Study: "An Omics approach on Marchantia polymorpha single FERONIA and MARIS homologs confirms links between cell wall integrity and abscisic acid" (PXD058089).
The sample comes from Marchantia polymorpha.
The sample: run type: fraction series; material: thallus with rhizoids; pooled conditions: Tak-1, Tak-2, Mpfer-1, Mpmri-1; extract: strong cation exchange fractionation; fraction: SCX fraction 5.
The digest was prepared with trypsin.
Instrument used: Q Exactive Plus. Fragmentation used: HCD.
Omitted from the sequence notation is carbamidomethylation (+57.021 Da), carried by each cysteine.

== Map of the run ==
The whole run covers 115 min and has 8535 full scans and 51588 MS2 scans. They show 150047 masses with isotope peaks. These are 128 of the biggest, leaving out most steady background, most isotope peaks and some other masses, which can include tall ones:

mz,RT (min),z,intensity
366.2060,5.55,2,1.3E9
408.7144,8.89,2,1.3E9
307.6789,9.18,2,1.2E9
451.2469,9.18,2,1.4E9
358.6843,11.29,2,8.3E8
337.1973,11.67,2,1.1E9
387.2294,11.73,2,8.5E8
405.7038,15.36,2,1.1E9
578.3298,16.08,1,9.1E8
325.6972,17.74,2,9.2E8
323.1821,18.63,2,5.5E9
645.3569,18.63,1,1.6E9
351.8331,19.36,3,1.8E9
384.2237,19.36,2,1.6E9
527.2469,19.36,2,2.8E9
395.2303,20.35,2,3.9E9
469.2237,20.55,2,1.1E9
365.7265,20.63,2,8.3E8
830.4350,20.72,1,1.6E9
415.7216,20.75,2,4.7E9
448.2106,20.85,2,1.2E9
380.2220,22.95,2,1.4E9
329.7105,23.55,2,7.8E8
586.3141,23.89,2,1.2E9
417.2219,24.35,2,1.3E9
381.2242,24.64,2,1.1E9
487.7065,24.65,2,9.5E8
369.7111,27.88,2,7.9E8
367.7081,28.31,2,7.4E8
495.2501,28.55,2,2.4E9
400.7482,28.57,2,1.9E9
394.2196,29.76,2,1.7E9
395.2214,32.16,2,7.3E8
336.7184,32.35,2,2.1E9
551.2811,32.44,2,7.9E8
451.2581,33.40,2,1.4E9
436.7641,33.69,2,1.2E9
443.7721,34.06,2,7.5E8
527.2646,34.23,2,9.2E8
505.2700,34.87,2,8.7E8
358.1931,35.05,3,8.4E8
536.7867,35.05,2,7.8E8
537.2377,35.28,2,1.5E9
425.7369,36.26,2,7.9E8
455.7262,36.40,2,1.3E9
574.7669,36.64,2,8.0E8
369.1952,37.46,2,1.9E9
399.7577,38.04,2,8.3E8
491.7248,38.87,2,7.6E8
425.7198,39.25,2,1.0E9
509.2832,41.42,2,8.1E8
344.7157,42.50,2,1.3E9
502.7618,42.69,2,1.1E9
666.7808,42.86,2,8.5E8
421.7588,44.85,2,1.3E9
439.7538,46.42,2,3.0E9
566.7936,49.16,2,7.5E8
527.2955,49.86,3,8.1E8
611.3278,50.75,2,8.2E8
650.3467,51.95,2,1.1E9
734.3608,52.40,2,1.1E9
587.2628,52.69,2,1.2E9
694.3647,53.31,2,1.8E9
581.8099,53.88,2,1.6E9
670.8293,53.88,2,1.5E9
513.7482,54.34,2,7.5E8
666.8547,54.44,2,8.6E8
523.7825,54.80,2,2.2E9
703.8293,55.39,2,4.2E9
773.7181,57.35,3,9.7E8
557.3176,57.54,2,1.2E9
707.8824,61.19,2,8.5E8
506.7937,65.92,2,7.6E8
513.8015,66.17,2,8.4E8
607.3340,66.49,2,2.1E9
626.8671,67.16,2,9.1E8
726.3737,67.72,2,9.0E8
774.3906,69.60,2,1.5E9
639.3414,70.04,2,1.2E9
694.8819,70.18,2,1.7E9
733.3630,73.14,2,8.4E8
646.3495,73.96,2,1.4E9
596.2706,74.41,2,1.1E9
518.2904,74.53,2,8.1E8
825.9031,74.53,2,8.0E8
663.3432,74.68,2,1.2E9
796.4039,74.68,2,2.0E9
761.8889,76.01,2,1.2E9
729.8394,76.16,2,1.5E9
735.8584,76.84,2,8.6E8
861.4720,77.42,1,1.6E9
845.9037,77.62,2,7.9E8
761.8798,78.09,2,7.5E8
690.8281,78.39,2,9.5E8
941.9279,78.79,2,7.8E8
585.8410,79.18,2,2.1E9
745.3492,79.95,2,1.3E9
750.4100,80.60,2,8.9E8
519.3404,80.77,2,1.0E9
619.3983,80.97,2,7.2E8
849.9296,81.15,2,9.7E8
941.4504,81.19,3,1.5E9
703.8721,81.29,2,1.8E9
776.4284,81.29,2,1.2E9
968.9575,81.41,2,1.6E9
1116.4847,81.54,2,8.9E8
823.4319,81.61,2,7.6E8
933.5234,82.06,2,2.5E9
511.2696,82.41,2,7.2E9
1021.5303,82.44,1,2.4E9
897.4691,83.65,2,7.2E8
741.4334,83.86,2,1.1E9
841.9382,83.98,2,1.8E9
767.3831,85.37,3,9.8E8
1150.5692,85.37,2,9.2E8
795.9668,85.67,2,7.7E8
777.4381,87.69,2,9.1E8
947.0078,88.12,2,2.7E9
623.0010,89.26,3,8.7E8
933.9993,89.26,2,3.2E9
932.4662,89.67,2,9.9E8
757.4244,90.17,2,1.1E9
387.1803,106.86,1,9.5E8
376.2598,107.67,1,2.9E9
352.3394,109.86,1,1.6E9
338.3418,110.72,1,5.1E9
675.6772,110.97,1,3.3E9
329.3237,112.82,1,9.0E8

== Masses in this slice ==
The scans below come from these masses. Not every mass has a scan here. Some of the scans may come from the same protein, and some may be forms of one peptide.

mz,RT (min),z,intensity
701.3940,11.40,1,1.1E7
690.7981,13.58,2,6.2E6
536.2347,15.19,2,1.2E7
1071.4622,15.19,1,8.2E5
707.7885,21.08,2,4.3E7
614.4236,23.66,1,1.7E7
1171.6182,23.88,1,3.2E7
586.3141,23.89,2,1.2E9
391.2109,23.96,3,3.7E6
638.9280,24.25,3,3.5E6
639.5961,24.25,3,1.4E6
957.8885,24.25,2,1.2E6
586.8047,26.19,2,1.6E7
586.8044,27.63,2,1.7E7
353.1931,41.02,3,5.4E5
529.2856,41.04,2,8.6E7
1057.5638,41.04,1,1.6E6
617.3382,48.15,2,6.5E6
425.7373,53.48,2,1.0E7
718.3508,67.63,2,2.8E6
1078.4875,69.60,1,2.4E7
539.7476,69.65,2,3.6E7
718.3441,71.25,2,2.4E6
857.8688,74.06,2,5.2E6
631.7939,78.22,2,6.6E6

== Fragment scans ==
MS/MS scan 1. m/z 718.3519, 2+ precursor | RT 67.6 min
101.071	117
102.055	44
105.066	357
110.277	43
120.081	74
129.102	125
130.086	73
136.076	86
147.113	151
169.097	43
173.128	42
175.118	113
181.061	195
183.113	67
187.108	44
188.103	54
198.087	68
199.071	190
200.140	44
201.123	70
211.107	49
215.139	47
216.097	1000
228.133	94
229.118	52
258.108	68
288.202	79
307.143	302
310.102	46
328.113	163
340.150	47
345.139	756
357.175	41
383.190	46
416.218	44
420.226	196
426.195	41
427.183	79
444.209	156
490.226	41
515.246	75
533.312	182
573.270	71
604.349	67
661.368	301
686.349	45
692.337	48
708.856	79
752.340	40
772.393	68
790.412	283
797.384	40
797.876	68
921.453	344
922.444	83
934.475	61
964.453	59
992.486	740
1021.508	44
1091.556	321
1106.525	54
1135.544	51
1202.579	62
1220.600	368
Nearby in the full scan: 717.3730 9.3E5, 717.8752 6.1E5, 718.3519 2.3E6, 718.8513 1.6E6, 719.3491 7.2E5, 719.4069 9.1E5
Best candidate: SQEVAMEGALLCK (prob. 0.99)
Protein: GFO/IDH/MocA-like oxidoreductase domain-containing protein (AXG93_1050s1030, A0A176VGS2)
Annotation:
mz,ion
147.11,y1
307.14,y2
420.23,y3
533.31,y4
604.35,y5
661.37,y6
790.41,y7
921.45,y8
992.49,y9
1091.56,y10
1220.60,y11
216.10,b2
345.14,b3
444.21,b4
515.25,b5
129.10,y1-H2O
130.09,y1-NH3
1202.58,y11-H2O
198.09,b2-H2O
199.07,b2-NH3
328.11,b3-NH3
426.20,b4-H2O
427.18,b4-NH3
188.10,a2
201.12,internal EV-CO
211.11,internal EV-H2O
229.12,internal EV
258.11,internal QE
357.18,internal QEV
101.07,imm Q
102.06,imm E

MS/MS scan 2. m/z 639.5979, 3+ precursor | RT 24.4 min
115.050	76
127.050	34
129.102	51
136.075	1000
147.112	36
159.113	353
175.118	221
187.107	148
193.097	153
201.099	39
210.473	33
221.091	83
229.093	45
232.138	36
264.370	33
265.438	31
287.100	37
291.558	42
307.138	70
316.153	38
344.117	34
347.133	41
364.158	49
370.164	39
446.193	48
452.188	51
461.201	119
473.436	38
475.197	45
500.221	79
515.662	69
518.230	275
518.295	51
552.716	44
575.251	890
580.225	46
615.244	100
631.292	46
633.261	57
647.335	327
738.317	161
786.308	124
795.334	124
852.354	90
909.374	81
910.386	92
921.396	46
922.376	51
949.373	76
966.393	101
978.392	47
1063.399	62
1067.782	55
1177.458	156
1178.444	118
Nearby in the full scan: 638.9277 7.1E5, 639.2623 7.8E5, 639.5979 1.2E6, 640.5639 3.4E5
Best candidate: DGGNRN[+0.9840]GGGYGGGGYGGGGGDR at M+2 (prob. 0.90)
Protein: RRM domain-containing protein (Mp_1g18780, A0AAF6ARN9)
Annotation:
mz,ion
175.12,y1
461.20,y5
518.23,y6
575.25,y7
738.32,y8
795.33,y9
852.35,y10
909.37,y11
966.39,y12
344.12,b4
500.22,b5
615.24,b6
786.31,b9
949.37,b10
475.20,b10 2+
1063.40,b12
1177.46,b14
446.19,y11-H2O 2+
580.23,b14-H2O 2+
115.05,internal GG
193.10,internal GY-CO
221.09,internal GY
229.09,internal GGN
287.10,internal N[+0.9840]GGG
136.08,imm Y

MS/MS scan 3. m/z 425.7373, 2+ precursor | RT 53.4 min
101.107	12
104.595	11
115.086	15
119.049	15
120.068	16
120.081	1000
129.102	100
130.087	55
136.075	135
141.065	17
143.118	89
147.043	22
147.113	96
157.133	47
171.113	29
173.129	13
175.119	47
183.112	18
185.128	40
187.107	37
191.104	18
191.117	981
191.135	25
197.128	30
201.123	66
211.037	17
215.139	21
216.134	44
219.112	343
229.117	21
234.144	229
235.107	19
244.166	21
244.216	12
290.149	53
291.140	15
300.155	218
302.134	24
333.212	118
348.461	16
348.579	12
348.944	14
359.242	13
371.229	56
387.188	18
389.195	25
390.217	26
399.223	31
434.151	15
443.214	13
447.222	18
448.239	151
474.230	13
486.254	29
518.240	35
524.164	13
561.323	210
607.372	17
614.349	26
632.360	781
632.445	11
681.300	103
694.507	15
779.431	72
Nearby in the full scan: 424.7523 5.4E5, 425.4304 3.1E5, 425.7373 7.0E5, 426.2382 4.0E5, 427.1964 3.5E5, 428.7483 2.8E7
Best candidate: AFALDVSK (prob. 0.99)
Protein: GFO/IDH/MocA-like oxidoreductase domain-containing protein (AXG93_1050s1030, A0A176VGS2)
Annotation:
mz,ion
147.11,y1
234.14,y2
333.21,y3
448.24,y4
561.32,y5
632.36,y6
779.43,y7
390.22,y7 2+
219.11,b2
290.15,b3
129.10,y1-H2O
130.09,y1-NH3
216.13,y2-H2O
614.35,y6-H2O
191.12,a2
157.13,internal AL-CO
185.13,internal AL
187.11,internal VS
201.12,internal LD-CO
229.12,internal LD
300.16,internal ALD
302.13,internal DVS
399.22,internal ALDV
447.22,internal FALD
101.11,imm K
120.08,imm F

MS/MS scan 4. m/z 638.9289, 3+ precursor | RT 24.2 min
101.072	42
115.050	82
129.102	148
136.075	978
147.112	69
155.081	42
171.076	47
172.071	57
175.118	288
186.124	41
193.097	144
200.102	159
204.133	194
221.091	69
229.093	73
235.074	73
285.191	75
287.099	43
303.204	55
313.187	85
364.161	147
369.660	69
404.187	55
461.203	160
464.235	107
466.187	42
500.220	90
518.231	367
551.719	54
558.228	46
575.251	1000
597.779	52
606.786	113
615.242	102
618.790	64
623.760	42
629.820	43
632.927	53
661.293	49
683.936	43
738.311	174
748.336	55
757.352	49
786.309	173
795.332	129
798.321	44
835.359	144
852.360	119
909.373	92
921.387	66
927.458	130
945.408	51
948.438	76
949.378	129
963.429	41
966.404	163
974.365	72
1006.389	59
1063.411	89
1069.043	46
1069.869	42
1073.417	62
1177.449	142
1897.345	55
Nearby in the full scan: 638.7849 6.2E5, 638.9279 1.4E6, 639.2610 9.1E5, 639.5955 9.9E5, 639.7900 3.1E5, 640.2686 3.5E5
Best candidate: DGGNRN[+0.9840]GGGYGGGGYGGGGGDR (prob. 0.95)
Protein: RRM domain-containing protein (Mp_1g18780, A0AAF6ARN9)
Annotation:
mz,ion
175.12,y1
404.19,y4
461.20,y5
518.23,y6
575.25,y7
738.31,y8
369.66,y8 2+
795.33,y9
852.36,y10
909.37,y11
966.40,y12
500.22,b5
615.24,b6
786.31,b9
949.38,b10
1006.39,b11
1063.41,b12
1177.45,b14
558.23,y7-NH3
466.19,b10-H2O 2+
551.72,b13-H2O 2+
632.93,prec-H2O 3+
115.05,internal GG
172.07,internal GN
193.10,internal GY-CO
221.09,internal GY
229.09,internal GGN
287.10,internal N[+0.9840]GGG
136.08,imm Y

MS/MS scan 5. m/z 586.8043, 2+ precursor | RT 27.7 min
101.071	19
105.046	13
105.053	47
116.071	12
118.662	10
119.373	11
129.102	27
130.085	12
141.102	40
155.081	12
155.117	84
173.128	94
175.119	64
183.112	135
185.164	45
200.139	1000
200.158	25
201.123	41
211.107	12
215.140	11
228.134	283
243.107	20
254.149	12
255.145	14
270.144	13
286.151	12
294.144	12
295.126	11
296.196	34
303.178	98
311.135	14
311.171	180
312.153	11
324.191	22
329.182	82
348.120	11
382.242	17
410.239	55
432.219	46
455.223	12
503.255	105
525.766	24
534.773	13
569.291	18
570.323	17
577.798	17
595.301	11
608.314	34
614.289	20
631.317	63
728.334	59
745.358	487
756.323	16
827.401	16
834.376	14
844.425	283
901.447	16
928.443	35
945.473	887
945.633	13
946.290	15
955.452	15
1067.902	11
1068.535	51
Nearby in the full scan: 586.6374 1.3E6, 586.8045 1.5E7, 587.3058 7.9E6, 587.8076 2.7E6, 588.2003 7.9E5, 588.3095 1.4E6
Best candidate: NITVNQAQ[+0.9840]QR (prob. 0.98)
Protein: RRM domain-containing protein (Mp_1g18780, A0AAF6ARN9)
Annotation:
mz,ion
175.12,y1
303.18,y2
432.22,y3
503.26,y4
631.32,y5
745.36,y6
844.43,y7
945.47,y8
228.13,b2
329.18,b3
286.15,y2-NH3
614.29,y5-NH3
728.33,y6-NH3
827.40,y7-NH3
928.44,y8-NH3
211.11,b2-NH3
311.17,b3-H2O
312.15,b3-NH3
410.24,b4-H2O
200.14,a2
577.80,prec-H2O 2+
173.13,internal TV-CO
183.11,internal TV-H2O
201.12,internal TV
215.14,internal IT
243.11,internal NQ
101.07,imm Q

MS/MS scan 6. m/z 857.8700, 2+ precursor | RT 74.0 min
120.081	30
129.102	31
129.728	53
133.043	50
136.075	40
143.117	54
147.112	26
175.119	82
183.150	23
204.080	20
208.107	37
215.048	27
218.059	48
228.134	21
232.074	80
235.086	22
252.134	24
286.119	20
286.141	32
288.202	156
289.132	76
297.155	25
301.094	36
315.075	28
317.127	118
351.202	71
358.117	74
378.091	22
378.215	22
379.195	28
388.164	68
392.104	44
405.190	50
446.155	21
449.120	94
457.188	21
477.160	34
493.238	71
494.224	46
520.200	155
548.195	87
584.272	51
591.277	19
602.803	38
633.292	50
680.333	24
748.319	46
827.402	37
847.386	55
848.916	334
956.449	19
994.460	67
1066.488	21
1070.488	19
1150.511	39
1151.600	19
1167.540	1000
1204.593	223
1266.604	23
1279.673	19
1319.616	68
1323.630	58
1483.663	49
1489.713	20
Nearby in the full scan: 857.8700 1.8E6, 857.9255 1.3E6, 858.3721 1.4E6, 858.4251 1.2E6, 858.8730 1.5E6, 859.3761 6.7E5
Best candidate: ACCGVPNEFNYDLR (prob. 0.99)
Protein: GDSL esterase/lipase (AXG93_3891s1050, A0A176WNY5)
Annotation:
mz,ion
175.12,y1
288.20,y2
680.33,y5
827.40,y6
956.45,y7
1070.49,y8
1167.54,y9
584.27,y9 2+
1266.60,y10
1323.63,y11
1483.66,y12
232.07,b2
392.10,b3
548.20,b5
1150.51,y9-NH3
204.08,a2
520.20,a5
218.06,internal CG
317.13,internal CGV
378.09,internal CCG
477.16,internal CCGV
120.08,imm F
133.04,imm C(cam)
136.08,imm Y

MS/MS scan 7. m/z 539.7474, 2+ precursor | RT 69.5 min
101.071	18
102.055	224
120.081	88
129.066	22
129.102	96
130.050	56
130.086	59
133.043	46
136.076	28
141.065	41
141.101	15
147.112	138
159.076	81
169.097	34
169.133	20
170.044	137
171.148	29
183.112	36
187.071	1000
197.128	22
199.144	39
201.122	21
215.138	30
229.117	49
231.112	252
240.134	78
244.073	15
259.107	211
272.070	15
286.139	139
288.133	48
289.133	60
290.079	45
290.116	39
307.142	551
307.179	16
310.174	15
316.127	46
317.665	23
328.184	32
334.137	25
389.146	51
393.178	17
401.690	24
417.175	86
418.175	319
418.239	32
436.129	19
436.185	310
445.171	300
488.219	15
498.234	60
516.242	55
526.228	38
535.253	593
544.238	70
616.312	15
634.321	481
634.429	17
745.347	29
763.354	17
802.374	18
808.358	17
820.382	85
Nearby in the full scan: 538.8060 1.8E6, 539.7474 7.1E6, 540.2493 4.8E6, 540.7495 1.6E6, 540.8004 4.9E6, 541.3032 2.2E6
Best candidate: [-17.0265]-QFGEVVECK (prob. 0.99)
Protein: RRM domain-containing protein (Mp_1g18780, A0AAF6ARN9)
Annotation:
mz,ion
147.11,y1
307.14,y2
436.19,y3
535.25,y4
634.32,y5
317.67,y5 2+
820.38,y7
259.11,b2
316.13,b3
445.17,b4
544.24,b5
129.10,y1-H2O
130.09,y1-NH3
289.13,y2-H2O
290.12,y2-NH3
418.18,y3-H2O
616.31,y5-H2O
745.35,y6-H2O
802.37,y7-H2O
401.69,y7-H2O 2+
526.23,b5-H2O
231.11,a2
288.13,a3
417.18,a4
516.24,a5
159.08,internal GE-CO
171.15,internal VV-CO
187.07,internal GE
199.14,internal VV
201.12,internal EV-CO
229.12,internal EV
272.07,internal EC-H2O
286.14,internal GEV
290.08,internal EC
310.17,internal EVV-H2O
328.18,internal EVV
334.14,internal FGE
389.15,internal VEC
488.22,internal VVEC
101.07,imm Q
102.06,imm E
120.08,imm F
133.04,imm C(cam)

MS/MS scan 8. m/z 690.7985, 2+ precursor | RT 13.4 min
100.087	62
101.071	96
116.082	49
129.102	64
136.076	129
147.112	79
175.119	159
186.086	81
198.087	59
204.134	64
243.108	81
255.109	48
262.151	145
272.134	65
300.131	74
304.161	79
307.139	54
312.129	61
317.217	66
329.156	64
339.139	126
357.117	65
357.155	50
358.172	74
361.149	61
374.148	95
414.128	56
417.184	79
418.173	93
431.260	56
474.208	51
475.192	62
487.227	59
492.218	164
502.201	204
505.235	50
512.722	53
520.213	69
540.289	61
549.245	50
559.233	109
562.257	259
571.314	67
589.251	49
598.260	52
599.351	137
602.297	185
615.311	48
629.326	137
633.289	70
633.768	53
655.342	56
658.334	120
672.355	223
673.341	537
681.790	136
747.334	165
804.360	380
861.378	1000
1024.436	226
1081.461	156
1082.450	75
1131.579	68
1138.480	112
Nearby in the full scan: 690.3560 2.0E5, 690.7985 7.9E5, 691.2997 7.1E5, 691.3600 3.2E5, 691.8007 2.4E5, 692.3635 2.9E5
Best candidate: GGAGGGYGGGGAGGGESR (prob. 0.99)
Protein: RRM domain-containing protein (Mp_1g18780, A0AAF6ARN9)
Annotation:
mz,ion
175.12,y1
262.15,y2
505.24,y5
562.26,y6
633.29,y7
747.33,y9
804.36,y10
861.38,y11
1024.44,y12
512.72,y12 2+
1081.46,y13
1138.48,y14
598.26,y15 2+
633.77,y16 2+
186.09,b3
243.11,b4
300.13,b5
357.16,b6
520.21,b7
487.23,y5-H2O
589.25,y15-H2O 2+
339.14,b6-H2O
502.20,b7-H2O
559.23,b8-H2O
272.13,a5
329.16,a6
492.22,a7
681.79,prec-H2O 2+
136.08,imm Y

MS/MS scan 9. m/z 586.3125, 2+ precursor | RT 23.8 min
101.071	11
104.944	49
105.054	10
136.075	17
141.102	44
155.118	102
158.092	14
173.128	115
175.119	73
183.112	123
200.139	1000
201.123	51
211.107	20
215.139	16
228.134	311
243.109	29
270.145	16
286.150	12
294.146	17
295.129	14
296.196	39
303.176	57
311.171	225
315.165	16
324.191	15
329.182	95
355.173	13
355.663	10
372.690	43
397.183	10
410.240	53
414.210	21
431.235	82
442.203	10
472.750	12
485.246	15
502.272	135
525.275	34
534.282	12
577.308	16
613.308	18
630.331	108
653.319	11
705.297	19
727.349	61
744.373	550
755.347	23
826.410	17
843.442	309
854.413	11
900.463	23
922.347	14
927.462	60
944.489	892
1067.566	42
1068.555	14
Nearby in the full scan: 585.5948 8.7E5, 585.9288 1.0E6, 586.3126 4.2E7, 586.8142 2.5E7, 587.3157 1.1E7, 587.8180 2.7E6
Compared with scan 5, this peptide measures about 0.98 Da lighter. Shared peaks include scan 5's b2, b3, y1 and y2. Shifted by that mass: scan 5's y3 to 431.24, y4 to 502.27, y5 to 630.33, y6 to 744.37, y7 to 843.44.
Best candidate: NITVNQAQQR (prob. 0.99)
Protein: RRM domain-containing protein (Mp_1g18780, A0AAF6ARN9)
Annotation:
mz,ion
175.12,y1
303.18,y2
431.24,y3
502.27,y4
630.33,y5
744.37,y6
372.69,y6 2+
843.44,y7
944.49,y8
472.75,y8 2+
228.13,b2
329.18,b3
158.09,y1-NH3
286.15,y2-NH3
414.21,y3-NH3
485.25,y4-NH3
613.31,y5-NH3
727.35,y6-NH3
826.41,y7-NH3
927.46,y8-NH3
211.11,b2-NH3
311.17,b3-H2O
410.24,b4-H2O
653.32,b6-NH3
200.14,a2
577.31,prec-H2O 2+
173.13,internal TV-CO
183.11,internal TV-H2O
201.12,internal TV
215.14,internal IT
243.11,internal NQ
315.17,internal TVN
442.20,internal NQAQ
101.07,imm Q

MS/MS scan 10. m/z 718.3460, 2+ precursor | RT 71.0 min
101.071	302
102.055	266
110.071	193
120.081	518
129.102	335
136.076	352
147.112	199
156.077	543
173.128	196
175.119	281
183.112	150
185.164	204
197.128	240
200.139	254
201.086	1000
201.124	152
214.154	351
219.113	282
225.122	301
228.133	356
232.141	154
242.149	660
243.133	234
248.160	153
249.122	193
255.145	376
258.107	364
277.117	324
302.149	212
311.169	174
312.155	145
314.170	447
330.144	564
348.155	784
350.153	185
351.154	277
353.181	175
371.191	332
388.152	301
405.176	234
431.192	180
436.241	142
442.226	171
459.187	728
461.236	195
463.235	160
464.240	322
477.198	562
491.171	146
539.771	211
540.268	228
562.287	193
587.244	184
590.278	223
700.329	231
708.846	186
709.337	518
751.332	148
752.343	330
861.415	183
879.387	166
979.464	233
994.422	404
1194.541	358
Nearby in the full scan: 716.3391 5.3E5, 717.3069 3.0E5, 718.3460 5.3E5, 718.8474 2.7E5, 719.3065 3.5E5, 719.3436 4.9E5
Best candidate: QLSIDQFENEGR (prob. 0.99)
Protein: Serine/threonine-protein phosphatase (MARPO_0018s0002, A0A2R6XFB0)
Annotation:
mz,ion
175.12,y1
232.14,y2
751.33,y6
879.39,y7
994.42,y8
1194.54,y10
242.15,b2
587.24,y5-NH3
431.19,y7-H2O 2+
225.12,b2-NH3
311.17,b3-H2O
312.16,b3-NH3
540.27,b5-NH3
101.07,a1
214.15,a2
709.34,prec-H2O 2+
405.18,internal QFE
102.06,imm E
120.08,imm F

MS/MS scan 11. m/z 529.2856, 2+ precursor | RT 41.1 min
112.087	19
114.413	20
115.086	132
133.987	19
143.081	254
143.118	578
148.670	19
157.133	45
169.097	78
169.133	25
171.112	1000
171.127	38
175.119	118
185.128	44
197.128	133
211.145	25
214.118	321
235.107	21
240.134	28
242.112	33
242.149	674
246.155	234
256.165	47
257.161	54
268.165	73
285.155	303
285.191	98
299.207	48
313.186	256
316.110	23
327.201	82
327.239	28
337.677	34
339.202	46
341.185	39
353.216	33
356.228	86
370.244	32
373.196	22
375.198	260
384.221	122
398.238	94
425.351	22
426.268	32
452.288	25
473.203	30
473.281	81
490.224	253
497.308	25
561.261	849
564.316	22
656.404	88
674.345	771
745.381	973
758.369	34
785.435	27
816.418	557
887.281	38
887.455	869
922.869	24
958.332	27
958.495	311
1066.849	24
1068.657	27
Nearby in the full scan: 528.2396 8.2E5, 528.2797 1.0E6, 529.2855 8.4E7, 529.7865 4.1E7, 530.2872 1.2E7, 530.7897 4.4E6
Best candidate: VAAAALADEAR (prob. 0.99)
Protein: Uncharacterized protein (AXG93_1865s1270, A0A176WGR3)
Annotation:
mz,ion
175.12,y1
246.16,y2
375.20,y3
490.22,y4
561.26,y5
674.35,y6
337.68,y6 2+
745.38,y7
373.20,y7 2+
816.42,y8
887.46,y9
958.50,y10
171.11,b2
242.15,b3
313.19,b4
384.22,b5
497.31,b6
143.12,a2
285.19,a4
356.23,a5
115.09,internal AA-CO
143.08,internal AA
157.13,internal AL-CO
185.13,internal AL
214.12,internal AAA
256.17,internal AAL
285.16,internal AAAA
316.11,internal ADE
327.20,internal AAAL
112.09,imm R-NH3

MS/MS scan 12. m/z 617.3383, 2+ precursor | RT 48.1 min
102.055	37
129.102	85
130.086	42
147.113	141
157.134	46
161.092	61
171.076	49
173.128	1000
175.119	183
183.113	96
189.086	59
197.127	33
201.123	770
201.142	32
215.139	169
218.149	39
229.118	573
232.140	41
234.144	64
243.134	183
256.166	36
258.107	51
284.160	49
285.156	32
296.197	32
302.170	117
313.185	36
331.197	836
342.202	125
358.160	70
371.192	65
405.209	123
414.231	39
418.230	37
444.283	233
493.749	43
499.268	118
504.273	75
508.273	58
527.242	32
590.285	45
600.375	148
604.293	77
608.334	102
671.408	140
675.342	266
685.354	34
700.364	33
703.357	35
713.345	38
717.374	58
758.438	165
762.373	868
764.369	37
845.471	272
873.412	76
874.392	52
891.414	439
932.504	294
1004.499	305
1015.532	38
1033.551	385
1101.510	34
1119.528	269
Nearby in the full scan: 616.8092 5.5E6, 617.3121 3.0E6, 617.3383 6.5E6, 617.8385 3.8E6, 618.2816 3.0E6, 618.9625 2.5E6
Best candidate: SLTSSSAGVLPSK (prob. 0.99)
Protein: Serine/threonine-protein phosphatase (MARPO_0018s0002, A0A2R6XFB0)
Annotation:
mz,ion
147.11,y1
234.14,y2
331.20,y3
444.28,y4
600.38,y6
671.41,y7
758.44,y8
845.47,y9
932.50,y10
1033.55,y11
201.12,b2
302.17,b3
129.10,y1-H2O
130.09,y1-NH3
313.19,y3-H2O
414.23,y9-H2O 2+
1015.53,y11-H2O
508.27,y11-H2O 2+
183.11,b2-H2O
284.16,b3-H2O
371.19,b4-H2O
173.13,a2
608.33,prec-H2O 2+
161.09,internal TS-CO
171.08,internal TS-H2O
189.09,internal TS
197.13,internal LT-H2O
215.14,internal LT
Likely also present: IDLESGNVTER (2+, m/z 616.81): y1 175.12, b2 229.12, b3 342.20, y3 405.21, y4 504.27, y6 675.34, y7 762.37, y8 891.41, y9 1004.50, y10 1119.53

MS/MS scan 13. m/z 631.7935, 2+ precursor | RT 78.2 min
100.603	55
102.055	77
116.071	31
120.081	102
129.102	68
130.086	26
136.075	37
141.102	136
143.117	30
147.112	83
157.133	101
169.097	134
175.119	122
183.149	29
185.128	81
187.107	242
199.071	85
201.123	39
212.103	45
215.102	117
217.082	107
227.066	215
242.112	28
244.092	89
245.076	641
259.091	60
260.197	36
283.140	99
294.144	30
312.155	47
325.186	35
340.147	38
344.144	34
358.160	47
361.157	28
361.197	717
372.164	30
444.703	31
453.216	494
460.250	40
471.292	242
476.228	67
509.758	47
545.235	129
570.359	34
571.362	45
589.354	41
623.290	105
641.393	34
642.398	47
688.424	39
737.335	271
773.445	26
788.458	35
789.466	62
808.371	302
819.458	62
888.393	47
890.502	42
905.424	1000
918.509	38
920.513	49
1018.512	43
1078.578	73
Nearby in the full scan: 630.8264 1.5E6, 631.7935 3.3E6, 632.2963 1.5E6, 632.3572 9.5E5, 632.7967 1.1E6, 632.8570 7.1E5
Best candidate: EDLPANFDWR (prob. 0.99)
Protein: Uncharacterized protein (AXG93_1593s1690, A0A176WM34)
Annotation:
mz,ion
175.12,y1
361.20,y2
476.23,y3
623.29,y4
737.34,y5
808.37,y6
905.42,y7
453.22,y7 2+
1018.51,y8
509.76,y8 2+
245.08,b2
358.16,b3
888.39,y7-NH3
444.70,y7-NH3 2+
227.07,b2-H2O
340.15,b3-H2O
102.06,a1
217.08,a2
141.10,internal PA-CO
169.10,internal PA
283.14,internal PAN
545.24,internal PANFD
120.08,imm F

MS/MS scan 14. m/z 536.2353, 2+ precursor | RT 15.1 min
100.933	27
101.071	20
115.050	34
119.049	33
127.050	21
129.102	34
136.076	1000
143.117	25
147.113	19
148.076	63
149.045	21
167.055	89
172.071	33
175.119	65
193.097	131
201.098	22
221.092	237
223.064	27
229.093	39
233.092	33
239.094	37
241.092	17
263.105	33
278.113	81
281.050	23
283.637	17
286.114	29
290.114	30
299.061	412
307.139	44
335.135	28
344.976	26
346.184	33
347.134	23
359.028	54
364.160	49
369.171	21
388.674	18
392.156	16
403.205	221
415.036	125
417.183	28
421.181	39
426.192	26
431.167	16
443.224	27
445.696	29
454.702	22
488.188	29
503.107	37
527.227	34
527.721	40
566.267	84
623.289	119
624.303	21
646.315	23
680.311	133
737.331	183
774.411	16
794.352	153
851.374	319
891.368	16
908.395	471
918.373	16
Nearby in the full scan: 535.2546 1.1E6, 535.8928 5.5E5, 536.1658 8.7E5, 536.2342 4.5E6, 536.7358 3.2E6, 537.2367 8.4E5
Best candidate: YGGGGGGYGGNR (prob. 0.99)
Protein: RRM domain-containing protein (Mp_1g18780, A0AAF6ARN9)
Annotation:
mz,ion
175.12,y1
346.18,y3
403.21,y4
566.27,y5
623.29,y6
680.31,y7
737.33,y8
369.17,y8 2+
794.35,y9
851.37,y10
426.19,y10 2+
908.40,y11
454.70,y11 2+
221.09,b2
278.11,b3
335.14,b4
392.16,b5
891.37,y11-NH3
431.17,b6-H2O
488.19,b7-H2O
193.10,a2
307.14,a4
364.16,a5
527.23,prec-H2O 2+
527.72,prec-NH3 2+
115.05,internal GG
172.07,internal GN
229.09,internal GGN
136.08,imm Y

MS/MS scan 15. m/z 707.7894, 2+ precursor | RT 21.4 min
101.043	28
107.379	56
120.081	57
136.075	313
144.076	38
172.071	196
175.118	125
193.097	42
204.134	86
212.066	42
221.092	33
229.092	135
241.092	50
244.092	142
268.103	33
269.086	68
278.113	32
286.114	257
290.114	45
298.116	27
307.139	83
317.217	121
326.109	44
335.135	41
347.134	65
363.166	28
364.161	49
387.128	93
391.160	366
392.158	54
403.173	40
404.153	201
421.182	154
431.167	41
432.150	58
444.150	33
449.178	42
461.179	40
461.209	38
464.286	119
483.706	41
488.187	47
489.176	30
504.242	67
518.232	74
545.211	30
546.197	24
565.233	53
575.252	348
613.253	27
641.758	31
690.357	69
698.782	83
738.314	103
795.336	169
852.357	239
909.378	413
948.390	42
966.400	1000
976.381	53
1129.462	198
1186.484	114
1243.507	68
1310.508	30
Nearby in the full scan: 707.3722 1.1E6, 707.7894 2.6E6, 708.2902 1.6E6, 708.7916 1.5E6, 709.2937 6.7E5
Relative to scan 4, the neutral mass is about 500.20 Da lighter. Recurring here: that scan's y5, y6, y7, y8, y9, y10, y11 and y12. Shifted by that mass: scan 4's b9 to 286.11 (b4 here), b10 to 449.18 (b5 here).
Best candidate: NGGGYGGGGYGGGGGDR (prob. 0.99)
Protein: RRM domain-containing protein (Mp_1g18780, A0AAF6ARN9)
Annotation:
mz,ion
175.12,y1
461.21,y5
518.23,y6
575.25,y7
738.31,y8
795.34,y9
852.36,y10
909.38,y11
966.40,y12
483.71,y12 2+
1129.46,y13
565.23,y13 2+
1186.48,y14
1243.51,y15
172.07,b2
229.09,b3
286.11,b4
449.18,b5
948.39,y12-H2O
613.25,y15-H2O 2+
641.76,y16-H2O 2+
212.07,b3-NH3
268.10,b4-H2O
269.09,b4-NH3
431.17,b5-H2O
432.15,b5-NH3
488.19,b6-H2O
489.18,b6-NH3
545.21,b7-H2O
546.20,b7-NH3
144.08,a2
421.18,a5
698.78,prec-H2O 2+
193.10,internal GY-CO
221.09,internal GY
278.11,internal GGY
335.14,internal GGGY
136.08,imm Y

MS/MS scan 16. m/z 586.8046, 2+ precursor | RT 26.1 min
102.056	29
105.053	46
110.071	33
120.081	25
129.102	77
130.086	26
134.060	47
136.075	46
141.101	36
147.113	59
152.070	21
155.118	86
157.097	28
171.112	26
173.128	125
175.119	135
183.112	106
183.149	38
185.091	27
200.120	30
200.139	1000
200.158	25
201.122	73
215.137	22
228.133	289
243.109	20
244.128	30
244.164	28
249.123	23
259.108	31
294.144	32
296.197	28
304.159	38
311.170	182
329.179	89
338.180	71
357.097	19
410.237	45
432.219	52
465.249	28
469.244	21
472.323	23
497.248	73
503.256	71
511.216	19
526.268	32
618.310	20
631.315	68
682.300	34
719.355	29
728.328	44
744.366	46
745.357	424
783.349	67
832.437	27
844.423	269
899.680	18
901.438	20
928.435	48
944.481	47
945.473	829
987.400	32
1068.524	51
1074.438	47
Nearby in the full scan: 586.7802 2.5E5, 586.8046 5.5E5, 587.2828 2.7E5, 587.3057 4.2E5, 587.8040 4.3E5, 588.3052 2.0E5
Same precursor as scan 5, but 2 min earlier. A modification may sit on another residue here, which would move the fragments between the two sites. Recurring here: that scan's b3, y1, y3, y4, y5, y6, y7 and y8.
Best candidate: NITVNQAQQ[+0.9840]R (prob. 0.95) or NITVNQAQ[+0.9840]QR (prob. 0.05)
The site of the modification is ambiguous.
Protein: RRM domain-containing protein (Mp_1g18780, A0AAF6ARN9)
Annotation for the first candidate:
mz,ion
175.12,y1
304.16,y2
432.22,y3
503.26,y4
631.32,y5
745.36,y6
844.42,y7
945.47,y8
228.13,b2
329.18,b3
728.33,y6-NH3
311.17,b3-H2O
410.24,b4-H2O
200.14,a2
173.13,internal TV-CO
183.11,internal TV-H2O
201.12,internal TV
215.14,internal IT
243.11,internal NQ

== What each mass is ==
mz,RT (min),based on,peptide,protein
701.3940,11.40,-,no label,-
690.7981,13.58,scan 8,GGAGGGYGGGGAGGGESR,RRM domain-containing protein (A0AAF6ARN9)
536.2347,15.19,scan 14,YGGGGGGYGGNR,RRM domain-containing protein (A0AAF6ARN9)
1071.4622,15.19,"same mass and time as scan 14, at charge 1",YGGGGGGYGGNR,RRM domain-containing protein (A0AAF6ARN9)
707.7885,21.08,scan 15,NGGGYGGGGYGGGGGDR,RRM domain-containing protein (A0AAF6ARN9)
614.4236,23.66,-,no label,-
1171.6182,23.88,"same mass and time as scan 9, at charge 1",NITVNQAQQR,RRM domain-containing protein (A0AAF6ARN9)
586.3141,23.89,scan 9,NITVNQAQQR,RRM domain-containing protein (A0AAF6ARN9)
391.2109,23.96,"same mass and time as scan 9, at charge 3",NITVNQAQQR,RRM domain-containing protein (A0AAF6ARN9)
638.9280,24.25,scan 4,DGGNRN[+0.9840]GGGYGGGGYGGGGGDR,RRM domain-containing protein (A0AAF6ARN9)
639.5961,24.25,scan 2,DGGNRN[+0.9840]GGGYGGGGYGGGGGDR at M+2,RRM domain-containing protein (A0AAF6ARN9)
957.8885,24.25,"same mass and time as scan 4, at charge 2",DGGNRN[+0.9840]GGGYGGGGYGGGGGDR,RRM domain-containing protein (A0AAF6ARN9)
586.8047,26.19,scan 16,NITVNQAQQ[+0.9840]R (site uncertain),RRM domain-containing protein (A0AAF6ARN9)
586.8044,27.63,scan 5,NITVNQAQ[+0.9840]QR,RRM domain-containing protein (A0AAF6ARN9)
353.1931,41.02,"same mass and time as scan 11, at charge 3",VAAAALADEAR,Uncharacterized protein (A0A176WGR3)
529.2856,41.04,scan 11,VAAAALADEAR,Uncharacterized protein (A0A176WGR3)
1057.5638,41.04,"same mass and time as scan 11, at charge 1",VAAAALADEAR,Uncharacterized protein (A0A176WGR3)
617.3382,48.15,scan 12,SLTSSSAGVLPSK,Serine/threonine-protein phosphatase (A0A2R6XFB0)
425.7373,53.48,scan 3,AFALDVSK,GFO/IDH/MocA-like oxidoreductase domain-containing protein (A0A176VGS2)
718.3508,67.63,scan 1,SQEVAMEGALLCK,GFO/IDH/MocA-like oxidoreductase domain-containing protein (A0A176VGS2)
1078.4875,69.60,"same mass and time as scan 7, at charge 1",[-17.0265]-QFGEVVECK,RRM domain-containing protein (A0AAF6ARN9)
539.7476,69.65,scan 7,[-17.0265]-QFGEVVECK,RRM domain-containing protein (A0AAF6ARN9)
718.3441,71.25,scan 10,QLSIDQFENEGR,Serine/threonine-protein phosphatase (A0A2R6XFB0)
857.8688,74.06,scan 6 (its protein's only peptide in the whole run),ACCGVPNEFNYDLR,GDSL esterase/lipase (A0A176WNY5) (rests on one peptide)
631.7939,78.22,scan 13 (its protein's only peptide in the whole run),EDLPANFDWR,Uncharacterized protein (A0A176WM34) (rests on one peptide)

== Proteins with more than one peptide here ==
- Scans 1 and 3: 2 peptides of GFO/IDH/MocA-like oxidoreductase domain-containing protein (AXG93_1050s1030, A0A176VGS2). These scans cover residues 198-210 and 460-467 of its 513 residues.
- Scans 2, 4, 5, 7, 8, 9, 14, 15 and 16: 6 peptides of RRM domain-containing protein (Mp_1g18780, A0AAF6ARN9). These scans cover residues 34-42, 82-91, 118-151 and 166-183 of its 193 residues.
- Scans 10 and 12: 2 peptides of Serine/threonine-protein phosphatase (MARPO_0018s0002, A0A2R6XFB0). These scans cover residues 542-554 and 592-603 of its 984 residues.